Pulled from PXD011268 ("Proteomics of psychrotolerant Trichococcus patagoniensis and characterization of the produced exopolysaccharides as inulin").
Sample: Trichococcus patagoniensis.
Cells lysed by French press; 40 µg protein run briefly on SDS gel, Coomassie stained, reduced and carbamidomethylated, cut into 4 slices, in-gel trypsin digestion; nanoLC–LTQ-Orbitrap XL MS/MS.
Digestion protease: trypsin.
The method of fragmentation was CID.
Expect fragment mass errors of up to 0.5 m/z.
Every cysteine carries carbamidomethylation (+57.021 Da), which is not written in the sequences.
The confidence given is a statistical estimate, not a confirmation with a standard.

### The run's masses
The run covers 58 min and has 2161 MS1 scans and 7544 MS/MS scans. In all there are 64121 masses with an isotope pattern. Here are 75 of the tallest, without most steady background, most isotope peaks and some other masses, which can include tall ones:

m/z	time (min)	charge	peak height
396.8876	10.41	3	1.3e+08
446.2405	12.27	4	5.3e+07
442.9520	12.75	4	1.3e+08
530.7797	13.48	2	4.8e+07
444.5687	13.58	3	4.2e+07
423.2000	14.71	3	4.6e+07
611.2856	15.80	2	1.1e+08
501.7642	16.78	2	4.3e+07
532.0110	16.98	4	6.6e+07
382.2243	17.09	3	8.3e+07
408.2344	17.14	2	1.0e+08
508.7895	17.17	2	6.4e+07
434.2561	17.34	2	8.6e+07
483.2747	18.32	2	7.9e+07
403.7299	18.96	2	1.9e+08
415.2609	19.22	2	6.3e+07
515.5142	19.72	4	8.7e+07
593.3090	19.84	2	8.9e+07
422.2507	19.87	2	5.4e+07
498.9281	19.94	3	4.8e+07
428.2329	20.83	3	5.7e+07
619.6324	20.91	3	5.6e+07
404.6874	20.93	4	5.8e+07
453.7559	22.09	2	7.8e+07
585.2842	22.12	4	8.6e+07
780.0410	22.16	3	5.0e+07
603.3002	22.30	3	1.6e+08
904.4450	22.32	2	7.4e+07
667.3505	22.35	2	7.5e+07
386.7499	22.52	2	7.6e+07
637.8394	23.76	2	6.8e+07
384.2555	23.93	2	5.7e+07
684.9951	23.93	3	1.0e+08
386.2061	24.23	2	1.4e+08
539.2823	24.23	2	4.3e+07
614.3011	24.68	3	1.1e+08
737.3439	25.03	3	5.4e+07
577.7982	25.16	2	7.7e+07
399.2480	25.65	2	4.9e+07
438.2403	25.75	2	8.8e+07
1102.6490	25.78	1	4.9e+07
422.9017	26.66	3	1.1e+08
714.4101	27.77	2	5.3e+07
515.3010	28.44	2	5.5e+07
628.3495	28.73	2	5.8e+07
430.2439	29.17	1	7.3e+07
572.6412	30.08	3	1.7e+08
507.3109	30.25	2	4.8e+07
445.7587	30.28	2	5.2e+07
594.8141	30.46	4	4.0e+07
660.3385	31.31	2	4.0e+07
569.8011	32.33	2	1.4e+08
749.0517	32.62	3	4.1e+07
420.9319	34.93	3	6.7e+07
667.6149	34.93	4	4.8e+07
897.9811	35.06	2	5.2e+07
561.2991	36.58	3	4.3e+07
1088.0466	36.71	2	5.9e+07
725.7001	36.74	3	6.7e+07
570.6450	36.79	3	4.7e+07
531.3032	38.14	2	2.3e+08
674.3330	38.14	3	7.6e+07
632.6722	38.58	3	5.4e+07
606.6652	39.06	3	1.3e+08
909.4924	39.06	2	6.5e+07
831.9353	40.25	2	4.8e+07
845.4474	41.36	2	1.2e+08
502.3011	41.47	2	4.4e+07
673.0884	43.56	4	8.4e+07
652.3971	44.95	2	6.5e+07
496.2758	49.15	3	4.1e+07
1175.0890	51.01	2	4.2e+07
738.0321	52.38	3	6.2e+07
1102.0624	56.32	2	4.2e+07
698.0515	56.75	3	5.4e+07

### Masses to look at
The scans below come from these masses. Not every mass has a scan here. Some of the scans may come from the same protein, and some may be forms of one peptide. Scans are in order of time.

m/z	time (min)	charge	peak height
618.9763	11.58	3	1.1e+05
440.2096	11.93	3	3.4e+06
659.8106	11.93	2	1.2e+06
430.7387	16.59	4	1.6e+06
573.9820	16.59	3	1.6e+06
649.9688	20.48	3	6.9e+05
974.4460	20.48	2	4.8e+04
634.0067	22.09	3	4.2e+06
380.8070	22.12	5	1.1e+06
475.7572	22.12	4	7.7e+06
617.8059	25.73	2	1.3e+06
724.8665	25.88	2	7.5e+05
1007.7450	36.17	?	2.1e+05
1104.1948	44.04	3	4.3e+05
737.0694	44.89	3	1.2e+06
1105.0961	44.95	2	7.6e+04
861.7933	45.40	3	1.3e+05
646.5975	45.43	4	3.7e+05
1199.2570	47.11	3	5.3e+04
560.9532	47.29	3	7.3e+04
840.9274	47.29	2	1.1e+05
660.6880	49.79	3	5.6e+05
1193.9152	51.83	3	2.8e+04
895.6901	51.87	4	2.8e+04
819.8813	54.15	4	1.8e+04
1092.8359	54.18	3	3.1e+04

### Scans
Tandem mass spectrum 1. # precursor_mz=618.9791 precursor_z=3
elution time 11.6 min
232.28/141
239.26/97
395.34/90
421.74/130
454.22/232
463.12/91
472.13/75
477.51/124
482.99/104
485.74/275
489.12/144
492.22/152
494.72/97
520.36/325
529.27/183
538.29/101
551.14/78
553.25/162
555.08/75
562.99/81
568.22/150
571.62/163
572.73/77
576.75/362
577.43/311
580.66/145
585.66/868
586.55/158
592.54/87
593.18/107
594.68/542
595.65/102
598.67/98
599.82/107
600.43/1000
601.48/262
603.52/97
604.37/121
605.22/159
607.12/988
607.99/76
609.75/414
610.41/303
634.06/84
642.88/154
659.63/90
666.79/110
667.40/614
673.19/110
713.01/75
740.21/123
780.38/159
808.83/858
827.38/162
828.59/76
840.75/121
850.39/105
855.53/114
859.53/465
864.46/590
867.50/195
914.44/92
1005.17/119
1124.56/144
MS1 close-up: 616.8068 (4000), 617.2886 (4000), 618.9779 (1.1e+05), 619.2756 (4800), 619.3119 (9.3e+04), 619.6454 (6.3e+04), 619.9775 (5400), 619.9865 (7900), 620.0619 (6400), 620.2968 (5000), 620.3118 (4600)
Best hit: HTGLKGHEQSIGGGTYGR (99%)
Source protein: Succinyl-diaminopimelate desuccinylase (C8U37_109141, A0A2T5IKL9)
Ions assigned:
y2: 232.28
y3: 395.34
y5: 553.25
y6: 610.41
y7: 667.40
y8: 780.38
y9: 867.50
y11: 1124.56
y11^2: 562.99
y16^2: 808.83
y17^2: 859.53
b2: 239.26
b9^2: 494.72
b10^2: 538.29
b14^3: 454.22
b5-17: 520.36
b6-17: 577.43
b11^2 or b6: 594.68

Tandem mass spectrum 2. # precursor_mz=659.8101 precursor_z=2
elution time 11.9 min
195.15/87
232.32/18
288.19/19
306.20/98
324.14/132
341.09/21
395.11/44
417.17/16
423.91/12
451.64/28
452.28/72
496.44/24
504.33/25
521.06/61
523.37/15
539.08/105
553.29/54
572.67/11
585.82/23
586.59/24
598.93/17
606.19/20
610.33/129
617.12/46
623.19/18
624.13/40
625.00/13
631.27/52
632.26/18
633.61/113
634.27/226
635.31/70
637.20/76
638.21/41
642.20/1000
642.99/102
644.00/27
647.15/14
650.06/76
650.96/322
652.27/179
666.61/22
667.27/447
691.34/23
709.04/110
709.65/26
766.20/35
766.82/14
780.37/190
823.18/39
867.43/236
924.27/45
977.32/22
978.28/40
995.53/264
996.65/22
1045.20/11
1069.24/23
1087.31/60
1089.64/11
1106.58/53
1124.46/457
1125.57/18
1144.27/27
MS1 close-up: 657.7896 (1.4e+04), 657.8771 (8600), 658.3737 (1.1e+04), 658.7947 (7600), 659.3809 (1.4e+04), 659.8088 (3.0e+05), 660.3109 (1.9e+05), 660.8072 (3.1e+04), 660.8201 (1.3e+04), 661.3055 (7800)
Compared with scan 1, the neutral mass is about 536.31 Da lighter. Recurring here: scan 1's y3, y5, y6, y7, y8, y9 and y11.
Best hit: GHEQSIGGGTYGR (99%)
Source protein: Succinyl-diaminopimelate desuccinylase (C8U37_109141, A0A2T5IKL9)
Ions assigned:
y3: 395.11
y5: 553.29
y6: 610.33
y7: 667.27
y8: 780.37
y9: 867.43
y10: 995.53
y11: 1124.46
y12^2: 631.27
b2: 195.15
b3: 324.14
b4: 452.28
b5: 539.08
b6: 652.27
b8: 766.20
b10: 924.27
y11-18: 1106.58
b3-18: 306.20
b6-18: 634.27
b7-18: 691.34
precursor-18^2: 650.96
y10 iso1: 996.65
y11 iso1: 1125.57

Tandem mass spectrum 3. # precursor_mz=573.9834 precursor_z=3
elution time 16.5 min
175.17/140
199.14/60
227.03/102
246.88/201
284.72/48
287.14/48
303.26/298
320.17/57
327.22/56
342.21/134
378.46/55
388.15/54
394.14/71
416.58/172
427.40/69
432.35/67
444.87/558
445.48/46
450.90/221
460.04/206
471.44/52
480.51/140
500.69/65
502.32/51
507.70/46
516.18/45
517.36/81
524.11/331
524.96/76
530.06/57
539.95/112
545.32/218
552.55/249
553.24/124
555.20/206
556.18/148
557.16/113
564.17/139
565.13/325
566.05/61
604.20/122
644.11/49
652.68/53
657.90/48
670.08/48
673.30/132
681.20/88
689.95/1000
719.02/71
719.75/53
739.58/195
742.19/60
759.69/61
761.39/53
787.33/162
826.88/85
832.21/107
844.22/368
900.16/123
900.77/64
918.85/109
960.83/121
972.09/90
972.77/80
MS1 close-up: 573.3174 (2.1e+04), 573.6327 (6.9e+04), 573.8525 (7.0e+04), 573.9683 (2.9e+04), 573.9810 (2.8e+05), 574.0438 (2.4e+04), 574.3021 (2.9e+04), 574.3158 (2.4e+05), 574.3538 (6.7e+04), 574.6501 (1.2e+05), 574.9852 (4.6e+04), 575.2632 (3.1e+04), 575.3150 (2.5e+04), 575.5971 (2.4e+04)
Best hit: GGKVPAHIQAM(+15.99)VVPGSR (90%)
Source protein: 3-isopropylmalate dehydratase large subunit (leuC, A0A2T5IAZ2)
Ions assigned:
y1: 175.17
y9: 960.83
y13^2: 689.95
y14^2: 739.58
y16^2: 832.21
y16^3: 555.20
b4: 342.21
b9^2: 444.87
b10^2: 480.51
y13-18^2: 681.20
y4 or y8^2: 416.58

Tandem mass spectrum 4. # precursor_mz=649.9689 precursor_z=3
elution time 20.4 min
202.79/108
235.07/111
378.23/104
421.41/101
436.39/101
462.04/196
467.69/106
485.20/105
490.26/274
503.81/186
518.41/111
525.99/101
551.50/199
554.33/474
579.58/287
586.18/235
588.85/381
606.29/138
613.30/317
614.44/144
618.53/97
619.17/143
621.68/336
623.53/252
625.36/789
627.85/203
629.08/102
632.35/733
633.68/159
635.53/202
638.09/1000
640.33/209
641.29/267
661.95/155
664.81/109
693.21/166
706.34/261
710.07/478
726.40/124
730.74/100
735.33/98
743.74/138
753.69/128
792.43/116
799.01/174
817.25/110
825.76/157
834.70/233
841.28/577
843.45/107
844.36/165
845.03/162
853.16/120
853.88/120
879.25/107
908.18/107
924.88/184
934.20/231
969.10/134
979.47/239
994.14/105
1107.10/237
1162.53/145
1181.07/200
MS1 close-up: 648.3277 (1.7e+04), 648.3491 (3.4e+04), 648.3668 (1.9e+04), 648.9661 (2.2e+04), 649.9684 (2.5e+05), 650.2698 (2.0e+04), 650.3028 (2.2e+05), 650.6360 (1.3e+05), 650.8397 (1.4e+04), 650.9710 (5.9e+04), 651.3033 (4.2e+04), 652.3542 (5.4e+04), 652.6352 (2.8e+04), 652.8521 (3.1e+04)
Best hit: VYDKISSDAQSEYDATR (99%)
Source protein: Peptide chain release factor 1 (prfA, A0A2T5IN49)
Ions assigned:
y4: 462.04
y5: 625.36
y7: 841.28
y7^2: 421.41
y8^2: 485.20
y11^2: 621.68
y15^2: 843.45
y16^2: 924.88
b3: 378.23
b5: 619.17
b6: 706.34
b8: 908.18
b9: 979.47
b9^2: 490.26
b10^2: 554.33
b13^2: 743.74
b11-18^2: 588.85
b14-18^2: 792.43
a2: 235.07

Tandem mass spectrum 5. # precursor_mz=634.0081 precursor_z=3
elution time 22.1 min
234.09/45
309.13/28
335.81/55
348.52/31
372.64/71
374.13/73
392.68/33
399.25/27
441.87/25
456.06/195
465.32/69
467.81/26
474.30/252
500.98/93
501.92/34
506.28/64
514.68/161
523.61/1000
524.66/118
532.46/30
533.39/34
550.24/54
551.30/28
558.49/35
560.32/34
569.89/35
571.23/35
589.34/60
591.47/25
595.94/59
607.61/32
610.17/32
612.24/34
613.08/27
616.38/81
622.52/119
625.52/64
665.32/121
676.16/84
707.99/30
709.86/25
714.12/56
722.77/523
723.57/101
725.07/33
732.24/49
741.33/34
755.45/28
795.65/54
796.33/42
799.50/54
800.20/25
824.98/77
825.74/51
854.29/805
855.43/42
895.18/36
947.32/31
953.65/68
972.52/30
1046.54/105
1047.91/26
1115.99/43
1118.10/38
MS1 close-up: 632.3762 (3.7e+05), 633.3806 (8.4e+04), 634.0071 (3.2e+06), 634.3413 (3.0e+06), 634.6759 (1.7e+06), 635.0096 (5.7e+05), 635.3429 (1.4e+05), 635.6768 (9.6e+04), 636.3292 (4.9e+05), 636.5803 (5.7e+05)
Best hit: GGHGKLPHYVPADDPLVK (99%)
Source protein: Succinyl-diaminopimelate desuccinylase (C8U37_109141, A0A2T5IKL9)
Ions assigned:
y4: 456.06
y5: 571.23
y8: 854.29
y12^2: 676.16
y14^2: 796.33
y15^2: 824.98
b4: 309.13
b9: 947.32
b9^2: 474.30
b10: 1046.54
b10^2: 523.61
b13^2: 665.32
b14^2: 722.77
b3-18: 234.09
b15^3 or b10-18^2: 514.68
y8 iso1: 855.43

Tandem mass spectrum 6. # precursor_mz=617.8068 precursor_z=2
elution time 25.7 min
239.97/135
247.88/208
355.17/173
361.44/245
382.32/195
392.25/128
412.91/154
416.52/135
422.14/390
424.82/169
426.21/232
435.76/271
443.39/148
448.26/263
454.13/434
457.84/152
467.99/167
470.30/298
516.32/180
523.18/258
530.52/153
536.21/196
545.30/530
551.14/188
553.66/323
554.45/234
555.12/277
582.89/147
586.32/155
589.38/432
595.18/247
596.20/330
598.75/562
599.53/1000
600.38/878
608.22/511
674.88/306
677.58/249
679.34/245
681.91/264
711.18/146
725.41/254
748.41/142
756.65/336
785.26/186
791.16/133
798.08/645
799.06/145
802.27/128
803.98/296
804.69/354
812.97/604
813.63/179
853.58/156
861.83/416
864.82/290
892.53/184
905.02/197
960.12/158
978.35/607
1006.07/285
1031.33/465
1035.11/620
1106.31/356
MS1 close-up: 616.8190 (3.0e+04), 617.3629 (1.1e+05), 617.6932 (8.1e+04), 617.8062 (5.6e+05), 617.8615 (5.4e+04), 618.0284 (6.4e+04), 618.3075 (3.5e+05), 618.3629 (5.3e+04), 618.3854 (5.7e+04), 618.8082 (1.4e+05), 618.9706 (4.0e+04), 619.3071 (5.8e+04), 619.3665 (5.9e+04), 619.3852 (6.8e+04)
Best hit: GAAGGDEAALFAGK (98%)
Source protein: Peptide chain release factor 1 (prfA, A0A2T5IN49)
Ions assigned:
y4: 422.14
y10: 978.35
y11: 1035.11
y12: 1106.31
y12^2: 553.66
y13^2: 589.38
b12: 1031.33

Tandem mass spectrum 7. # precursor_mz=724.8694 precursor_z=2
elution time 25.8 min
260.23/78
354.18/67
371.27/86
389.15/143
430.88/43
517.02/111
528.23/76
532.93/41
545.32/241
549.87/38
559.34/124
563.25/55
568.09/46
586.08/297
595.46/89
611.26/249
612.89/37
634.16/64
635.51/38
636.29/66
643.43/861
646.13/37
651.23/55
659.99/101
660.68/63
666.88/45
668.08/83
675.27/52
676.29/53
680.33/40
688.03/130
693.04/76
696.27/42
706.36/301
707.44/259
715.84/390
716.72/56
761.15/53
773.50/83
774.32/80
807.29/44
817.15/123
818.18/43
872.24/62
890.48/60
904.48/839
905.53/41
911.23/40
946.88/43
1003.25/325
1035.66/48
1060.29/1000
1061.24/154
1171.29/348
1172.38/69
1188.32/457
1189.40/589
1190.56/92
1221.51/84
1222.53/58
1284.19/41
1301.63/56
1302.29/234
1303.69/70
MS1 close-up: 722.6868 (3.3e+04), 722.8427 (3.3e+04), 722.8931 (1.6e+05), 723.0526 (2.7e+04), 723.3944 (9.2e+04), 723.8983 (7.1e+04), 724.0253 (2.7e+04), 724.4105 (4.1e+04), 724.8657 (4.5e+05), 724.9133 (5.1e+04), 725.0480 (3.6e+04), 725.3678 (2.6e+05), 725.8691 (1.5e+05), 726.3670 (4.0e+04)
Best hit: YPQGVSEEGIEIK (99%)
Source protein: Succinyl-diaminopimelate desuccinylase (C8U37_109141, A0A2T5IKL9)
Ions assigned:
y5: 559.34
y6: 688.03
y7: 817.15
y8: 904.48
y9: 1003.25
y11: 1188.32
y12^2: 643.43
b5: 545.32
b7: 761.15
b11: 1189.40
b12: 1302.29
b5-17: 528.23
b8-18: 872.24
b11-18: 1171.29
a5: 517.02
y3 or b3: 389.15
y10 or b10: 1060.29
precursor-18^2: 715.84
y7 iso1: 818.18
y8 iso1: 905.53
b11 iso1: 1190.56

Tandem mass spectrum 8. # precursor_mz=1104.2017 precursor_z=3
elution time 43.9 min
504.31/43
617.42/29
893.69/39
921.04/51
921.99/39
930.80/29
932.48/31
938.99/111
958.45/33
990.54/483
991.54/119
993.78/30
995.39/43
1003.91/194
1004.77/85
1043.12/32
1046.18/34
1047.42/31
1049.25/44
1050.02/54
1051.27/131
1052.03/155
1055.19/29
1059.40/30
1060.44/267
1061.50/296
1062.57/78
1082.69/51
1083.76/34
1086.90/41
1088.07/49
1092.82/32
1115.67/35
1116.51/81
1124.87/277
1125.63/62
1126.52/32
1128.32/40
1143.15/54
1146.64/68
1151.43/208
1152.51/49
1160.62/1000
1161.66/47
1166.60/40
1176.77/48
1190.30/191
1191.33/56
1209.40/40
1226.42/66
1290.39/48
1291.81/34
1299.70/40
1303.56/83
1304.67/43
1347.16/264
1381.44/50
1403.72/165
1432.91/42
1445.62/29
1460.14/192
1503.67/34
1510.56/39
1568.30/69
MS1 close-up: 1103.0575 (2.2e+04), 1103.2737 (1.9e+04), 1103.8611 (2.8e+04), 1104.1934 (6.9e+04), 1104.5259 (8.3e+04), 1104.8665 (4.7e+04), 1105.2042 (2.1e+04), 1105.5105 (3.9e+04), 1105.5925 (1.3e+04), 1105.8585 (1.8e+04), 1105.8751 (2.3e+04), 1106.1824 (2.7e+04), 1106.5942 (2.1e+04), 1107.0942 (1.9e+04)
Best hit: no confident match

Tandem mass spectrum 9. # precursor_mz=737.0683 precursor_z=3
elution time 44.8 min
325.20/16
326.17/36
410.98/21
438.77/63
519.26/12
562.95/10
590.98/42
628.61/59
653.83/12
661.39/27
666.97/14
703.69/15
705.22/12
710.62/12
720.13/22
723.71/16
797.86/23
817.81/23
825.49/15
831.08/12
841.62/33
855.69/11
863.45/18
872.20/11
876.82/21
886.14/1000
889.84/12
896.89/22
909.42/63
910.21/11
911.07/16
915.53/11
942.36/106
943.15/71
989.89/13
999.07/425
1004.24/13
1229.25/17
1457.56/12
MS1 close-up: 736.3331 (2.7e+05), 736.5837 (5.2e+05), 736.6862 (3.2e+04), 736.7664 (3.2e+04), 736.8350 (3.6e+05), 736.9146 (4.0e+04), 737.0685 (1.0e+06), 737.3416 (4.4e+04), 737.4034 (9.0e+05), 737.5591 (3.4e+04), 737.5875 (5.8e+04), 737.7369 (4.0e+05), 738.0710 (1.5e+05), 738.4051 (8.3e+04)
Best hit: VLLLPTDPNDDKNIIMEIR (90%)
Source protein: Peptide chain release factor 1 (prfA, A0A2T5IN49)
Ions assigned:
y15^2: 886.14
y15^3: 590.98
y16^2: 942.36
y16^3: 628.61
y17^2: 999.07
b3: 326.17
b16^2: 896.89
y15-18^2: 876.82

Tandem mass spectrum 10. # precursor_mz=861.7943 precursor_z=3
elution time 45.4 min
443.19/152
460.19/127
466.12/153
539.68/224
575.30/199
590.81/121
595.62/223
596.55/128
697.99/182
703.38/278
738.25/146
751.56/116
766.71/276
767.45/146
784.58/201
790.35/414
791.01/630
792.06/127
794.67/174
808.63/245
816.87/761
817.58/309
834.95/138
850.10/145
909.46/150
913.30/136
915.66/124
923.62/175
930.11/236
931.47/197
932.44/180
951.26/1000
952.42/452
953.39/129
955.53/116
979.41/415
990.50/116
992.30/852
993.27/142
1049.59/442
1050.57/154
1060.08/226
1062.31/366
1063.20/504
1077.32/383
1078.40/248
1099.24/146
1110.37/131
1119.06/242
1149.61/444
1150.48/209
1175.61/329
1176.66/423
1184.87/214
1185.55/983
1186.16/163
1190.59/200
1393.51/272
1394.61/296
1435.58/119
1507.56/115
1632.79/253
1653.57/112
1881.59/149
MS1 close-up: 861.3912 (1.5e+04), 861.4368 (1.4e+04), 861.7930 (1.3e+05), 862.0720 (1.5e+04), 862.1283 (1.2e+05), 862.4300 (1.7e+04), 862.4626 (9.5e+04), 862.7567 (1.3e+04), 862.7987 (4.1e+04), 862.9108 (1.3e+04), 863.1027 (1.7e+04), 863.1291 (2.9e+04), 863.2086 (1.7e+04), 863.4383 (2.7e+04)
Best hit: TIATVDHNVPTEDIFNIKDLISK (99%)
Source protein: 3-isopropylmalate dehydratase large subunit (leuC, A0A2T5IAZ2)
Ions assigned:
y4: 460.19
y6: 703.38
y9: 1077.32
y10: 1190.59
y14: 1632.79
y14^2: 816.87
y16^2: 923.62
y17^2: 992.30
y18^2: 1049.59
y19^2: 1099.24
y20^3: 766.71
y21^2: 1185.55
y21^3: 790.35
b7: 738.25
b9: 951.26
b13: 1393.51
b15: 1653.57
b19^2: 1062.31
b20^2: 1119.06
b21^2: 1175.61
y4-17: 443.19
y5 or b11^2: 575.30
y20^2 or b11: 1149.61
b9 iso1: 952.42
y9 iso1: 1078.40
b13 iso1: 1394.61

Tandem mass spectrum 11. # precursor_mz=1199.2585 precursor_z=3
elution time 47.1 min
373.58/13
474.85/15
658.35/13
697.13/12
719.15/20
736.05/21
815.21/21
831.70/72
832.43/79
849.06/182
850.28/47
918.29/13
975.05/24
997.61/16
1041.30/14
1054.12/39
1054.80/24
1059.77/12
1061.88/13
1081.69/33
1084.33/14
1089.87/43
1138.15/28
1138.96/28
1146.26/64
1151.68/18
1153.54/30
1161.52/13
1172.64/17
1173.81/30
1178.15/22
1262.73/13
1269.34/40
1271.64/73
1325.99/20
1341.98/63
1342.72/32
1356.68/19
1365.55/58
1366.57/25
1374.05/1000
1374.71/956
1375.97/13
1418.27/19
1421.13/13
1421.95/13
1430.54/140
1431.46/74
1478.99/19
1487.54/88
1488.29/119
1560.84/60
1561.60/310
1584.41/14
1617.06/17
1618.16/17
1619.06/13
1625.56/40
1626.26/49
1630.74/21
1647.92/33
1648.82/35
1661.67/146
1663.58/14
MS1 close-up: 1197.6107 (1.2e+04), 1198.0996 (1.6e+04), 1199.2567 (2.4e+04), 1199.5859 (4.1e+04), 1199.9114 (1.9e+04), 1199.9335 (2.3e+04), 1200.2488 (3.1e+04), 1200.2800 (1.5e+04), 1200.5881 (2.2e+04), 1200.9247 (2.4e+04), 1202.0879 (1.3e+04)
Best hit: NCAEFNIPLMDIGTANQGIVHM(+15.99)VGPELGATQPGK (95%)
Source protein: 3-isopropylmalate dehydratase large subunit (leuC, A0A2T5IAZ2)
Ions assigned:
y12: 1153.54
y19^2: 975.05
y23^2: 1146.26
y27^2: 1374.05
y28^2: 1430.54
y29^2: 1487.54
y30^2: 1561.60
y31^2: 1625.56
y32^2: 1661.67
b6: 736.05
b7: 849.06
b23^2: 1271.64
b31^2: 1647.92

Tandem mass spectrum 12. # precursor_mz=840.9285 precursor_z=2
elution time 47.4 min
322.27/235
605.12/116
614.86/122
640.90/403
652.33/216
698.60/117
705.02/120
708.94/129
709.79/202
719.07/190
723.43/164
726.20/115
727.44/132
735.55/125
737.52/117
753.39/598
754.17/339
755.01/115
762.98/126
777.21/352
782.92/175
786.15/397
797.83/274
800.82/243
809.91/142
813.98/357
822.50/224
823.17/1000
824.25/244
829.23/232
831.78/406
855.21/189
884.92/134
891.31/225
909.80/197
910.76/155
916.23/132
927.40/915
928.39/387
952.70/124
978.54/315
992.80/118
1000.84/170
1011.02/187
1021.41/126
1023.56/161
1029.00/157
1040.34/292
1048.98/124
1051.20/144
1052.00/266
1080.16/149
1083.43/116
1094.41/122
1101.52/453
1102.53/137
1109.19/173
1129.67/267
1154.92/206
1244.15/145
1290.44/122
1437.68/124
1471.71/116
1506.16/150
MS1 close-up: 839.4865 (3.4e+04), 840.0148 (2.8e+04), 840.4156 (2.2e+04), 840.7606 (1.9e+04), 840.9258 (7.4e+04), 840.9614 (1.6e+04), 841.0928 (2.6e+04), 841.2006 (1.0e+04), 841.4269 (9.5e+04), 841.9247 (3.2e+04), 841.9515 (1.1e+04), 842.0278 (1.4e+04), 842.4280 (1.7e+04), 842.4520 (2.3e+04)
Best hit: IDIDALLSSTNTDFR (90%)
Source protein: Pyruvate dehydrogenase E1 component subunit alpha (C8U37_101217, A0A2T5IRE5)
Ions assigned:
y2: 322.27
y5: 652.33
y6: 753.39
y8: 927.40
y9: 1040.34
precursor-18^2: 831.78

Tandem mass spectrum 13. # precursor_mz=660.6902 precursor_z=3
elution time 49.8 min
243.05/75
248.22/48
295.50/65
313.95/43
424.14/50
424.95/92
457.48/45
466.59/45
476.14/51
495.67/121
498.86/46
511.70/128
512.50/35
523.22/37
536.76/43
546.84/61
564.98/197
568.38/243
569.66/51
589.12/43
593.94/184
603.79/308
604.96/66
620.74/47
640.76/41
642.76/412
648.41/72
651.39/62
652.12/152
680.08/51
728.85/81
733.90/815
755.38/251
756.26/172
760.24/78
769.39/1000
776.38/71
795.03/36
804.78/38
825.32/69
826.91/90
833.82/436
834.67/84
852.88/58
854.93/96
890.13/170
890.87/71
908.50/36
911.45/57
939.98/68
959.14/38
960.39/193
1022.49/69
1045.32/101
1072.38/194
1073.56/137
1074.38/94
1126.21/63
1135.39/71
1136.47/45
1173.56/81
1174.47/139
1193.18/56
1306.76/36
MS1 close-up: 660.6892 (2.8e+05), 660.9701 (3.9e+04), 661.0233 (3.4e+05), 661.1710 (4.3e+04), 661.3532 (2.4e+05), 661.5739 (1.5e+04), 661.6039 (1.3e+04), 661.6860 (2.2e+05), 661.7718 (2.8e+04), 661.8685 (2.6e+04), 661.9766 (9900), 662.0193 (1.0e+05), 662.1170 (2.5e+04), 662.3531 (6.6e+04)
Best hit: EALEAFLAIGERDGFITK (99%)
Source protein: Succinyl-diaminopimelate desuccinylase (C8U37_109141, A0A2T5IKL9)
Ions assigned:
y2: 248.22
y9: 1022.49
y9^2: 511.70
y10^2: 568.38
y11^2: 603.79
y13^2: 733.90
y14^2: 769.39
y15^2: 833.82

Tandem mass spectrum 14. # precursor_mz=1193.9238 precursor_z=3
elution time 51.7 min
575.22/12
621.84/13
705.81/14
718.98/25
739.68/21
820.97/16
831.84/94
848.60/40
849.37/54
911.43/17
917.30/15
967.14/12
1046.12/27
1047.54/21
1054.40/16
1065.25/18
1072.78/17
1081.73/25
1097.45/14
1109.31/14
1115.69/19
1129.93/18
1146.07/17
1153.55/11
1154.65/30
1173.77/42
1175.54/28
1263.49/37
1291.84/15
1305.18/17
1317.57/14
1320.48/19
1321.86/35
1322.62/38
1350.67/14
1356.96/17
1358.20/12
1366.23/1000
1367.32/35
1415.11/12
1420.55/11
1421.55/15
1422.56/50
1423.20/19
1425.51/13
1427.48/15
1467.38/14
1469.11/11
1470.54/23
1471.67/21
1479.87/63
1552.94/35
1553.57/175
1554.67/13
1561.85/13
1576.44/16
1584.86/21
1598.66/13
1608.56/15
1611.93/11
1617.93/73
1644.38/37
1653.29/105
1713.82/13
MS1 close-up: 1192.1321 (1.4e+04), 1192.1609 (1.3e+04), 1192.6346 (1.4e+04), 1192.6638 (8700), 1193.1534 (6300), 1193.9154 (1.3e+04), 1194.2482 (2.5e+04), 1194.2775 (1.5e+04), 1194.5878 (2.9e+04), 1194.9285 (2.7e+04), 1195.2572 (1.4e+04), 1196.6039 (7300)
Relative to scan 11, the neutral mass is about 16.00 Da lighter. Shared peaks include that scan's b7. Shifted by that mass, divided by the ion's charge: scan 11's b23^2 to 1263.49, y27^2 to 1366.23, y28^2 to 1422.56, y29^2 to 1479.87, y30^2 to 1553.57.
Best hit: NCAEFNIPLMDIGTANQGIVHMVGPELGATQPGK (90%)
Source protein: 3-isopropylmalate dehydratase large subunit (leuC, A0A2T5IAZ2)
Ions assigned:
y22^2: 1081.73
y27^2: 1366.23
y28^2: 1422.56
y29^2: 1479.87
y30^2: 1553.57
y31^2: 1617.93
y32^2: 1653.29
b7: 849.37
b23^2: 1263.49
y32-18^2: 1644.38

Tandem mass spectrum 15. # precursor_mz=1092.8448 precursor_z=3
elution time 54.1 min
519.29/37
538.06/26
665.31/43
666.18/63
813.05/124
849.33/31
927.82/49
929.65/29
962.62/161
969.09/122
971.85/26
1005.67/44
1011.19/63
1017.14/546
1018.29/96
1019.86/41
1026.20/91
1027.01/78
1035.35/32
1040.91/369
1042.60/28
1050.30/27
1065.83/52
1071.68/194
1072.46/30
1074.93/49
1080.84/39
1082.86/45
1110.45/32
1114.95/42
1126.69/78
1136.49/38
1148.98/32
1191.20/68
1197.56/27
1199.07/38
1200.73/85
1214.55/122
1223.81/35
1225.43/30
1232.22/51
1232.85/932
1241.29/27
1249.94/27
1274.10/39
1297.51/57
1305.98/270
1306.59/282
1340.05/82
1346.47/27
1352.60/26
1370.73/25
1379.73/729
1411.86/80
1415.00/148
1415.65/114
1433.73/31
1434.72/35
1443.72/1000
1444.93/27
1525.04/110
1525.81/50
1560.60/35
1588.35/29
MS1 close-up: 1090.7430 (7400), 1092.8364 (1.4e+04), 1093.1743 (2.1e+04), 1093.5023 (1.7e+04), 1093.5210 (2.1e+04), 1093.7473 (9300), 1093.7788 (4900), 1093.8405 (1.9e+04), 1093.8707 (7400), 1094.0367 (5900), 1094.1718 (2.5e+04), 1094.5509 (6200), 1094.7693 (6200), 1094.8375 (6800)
Best hit: GVAYGAM(+15.99)FPDSIDTM(+15.99)HQANEFIALDDLFR (99%)
Source protein: Succinyl-diaminopimelate desuccinylase (C8U37_109141, A0A2T5IKL9)
Ions assigned:
y5: 665.31
y7: 849.33
y11: 1352.60
y16^2: 969.09
y17^2: 1026.20
y18^2: 1082.86
y19^2: 1126.69
y21^2: 1232.85
y22^2: 1305.98
y23^2: 1379.73
y24^2: 1415.00
y25^2: 1443.72
y26^2: 1525.04
y26^3: 1017.14
y27^3: 1040.91
b6: 519.29
b7: 666.18
b8: 813.05
b12: 1225.43
b19^2: 1019.86
b22^2: 1214.55
b23^2: 1249.94
y8 or b18^2: 962.62

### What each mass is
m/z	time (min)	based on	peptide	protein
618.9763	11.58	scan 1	HTGLKGHEQSIGGGTYGR	Succinyl-diaminopimelate desuccinylase (A0A2T5IKL9)
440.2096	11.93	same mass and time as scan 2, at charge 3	GHEQSIGGGTYGR	Succinyl-diaminopimelate desuccinylase (A0A2T5IKL9)
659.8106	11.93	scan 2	GHEQSIGGGTYGR	Succinyl-diaminopimelate desuccinylase (A0A2T5IKL9)
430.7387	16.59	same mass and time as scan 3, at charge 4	GGKVPAHIQAM(+15.99)VVPGSR	leuC
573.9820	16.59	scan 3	GGKVPAHIQAM(+15.99)VVPGSR	leuC
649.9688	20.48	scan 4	VYDKISSDAQSEYDATR	prfA
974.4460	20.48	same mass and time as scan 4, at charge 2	VYDKISSDAQSEYDATR	prfA
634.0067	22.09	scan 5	GGHGKLPHYVPADDPLVK	Succinyl-diaminopimelate desuccinylase (A0A2T5IKL9)
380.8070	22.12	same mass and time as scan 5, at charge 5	GGHGKLPHYVPADDPLVK	Succinyl-diaminopimelate desuccinylase (A0A2T5IKL9)
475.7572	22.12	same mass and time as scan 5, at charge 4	GGHGKLPHYVPADDPLVK	Succinyl-diaminopimelate desuccinylase (A0A2T5IKL9)
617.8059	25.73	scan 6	GAAGGDEAALFAGK	prfA
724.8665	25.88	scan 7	YPQGVSEEGIEIK	Succinyl-diaminopimelate desuccinylase (A0A2T5IKL9)
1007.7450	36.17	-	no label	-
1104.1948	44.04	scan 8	no label	-
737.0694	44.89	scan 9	VLLLPTDPNDDKNIIMEIR	prfA
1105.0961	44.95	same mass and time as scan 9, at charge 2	VLLLPTDPNDDKNIIMEIR	prfA
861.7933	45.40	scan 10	TIATVDHNVPTEDIFNIKDLISK	leuC
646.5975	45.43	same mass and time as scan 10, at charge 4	TIATVDHNVPTEDIFNIKDLISK	leuC
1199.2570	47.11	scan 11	NCAEFNIPLMDIGTANQGIVHM(+15.99)VGPELGATQPGK	leuC
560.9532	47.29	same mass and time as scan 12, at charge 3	IDIDALLSSTNTDFR	Pyruvate dehydrogenase E1 component subunit alpha (A0A2T5IRE5)
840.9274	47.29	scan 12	IDIDALLSSTNTDFR	Pyruvate dehydrogenase E1 component subunit alpha (A0A2T5IRE5)
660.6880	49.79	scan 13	EALEAFLAIGERDGFITK	Succinyl-diaminopimelate desuccinylase (A0A2T5IKL9)
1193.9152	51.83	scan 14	NCAEFNIPLMDIGTANQGIVHMVGPELGATQPGK	leuC
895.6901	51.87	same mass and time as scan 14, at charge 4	NCAEFNIPLMDIGTANQGIVHMVGPELGATQPGK	leuC
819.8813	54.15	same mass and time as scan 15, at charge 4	GVAYGAM(+15.99)FPDSIDTM(+15.99)HQANEFIALDDLFR	Succinyl-diaminopimelate desuccinylase (A0A2T5IKL9)
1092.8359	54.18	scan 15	GVAYGAM(+15.99)FPDSIDTM(+15.99)HQANEFIALDDLFR	Succinyl-diaminopimelate desuccinylase (A0A2T5IKL9)

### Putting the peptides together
- Scans 1, 2, 5, 7, 13 and 15: 6 peptides of Succinyl-diaminopimelate desuccinylase (C8U37_109141, A0A2T5IKL9). These scans cover residues 47-64, 350-362, 377-394, 403-420 and 425-453 of its 467 residues.
- Scans 3, 10, 11 and 14: 3 peptides of 3-isopropylmalate dehydratase large subunit (leuC, A0A2T5IAZ2). These scans cover residues 57-79, 88-121 and 354-370 of its 462 residues.
- Scans 4, 6 and 9: 3 peptides of Peptide chain release factor 1 (prfA, A0A2T5IN49). These scans cover residues 97-129 and 276-292 of its 359 residues.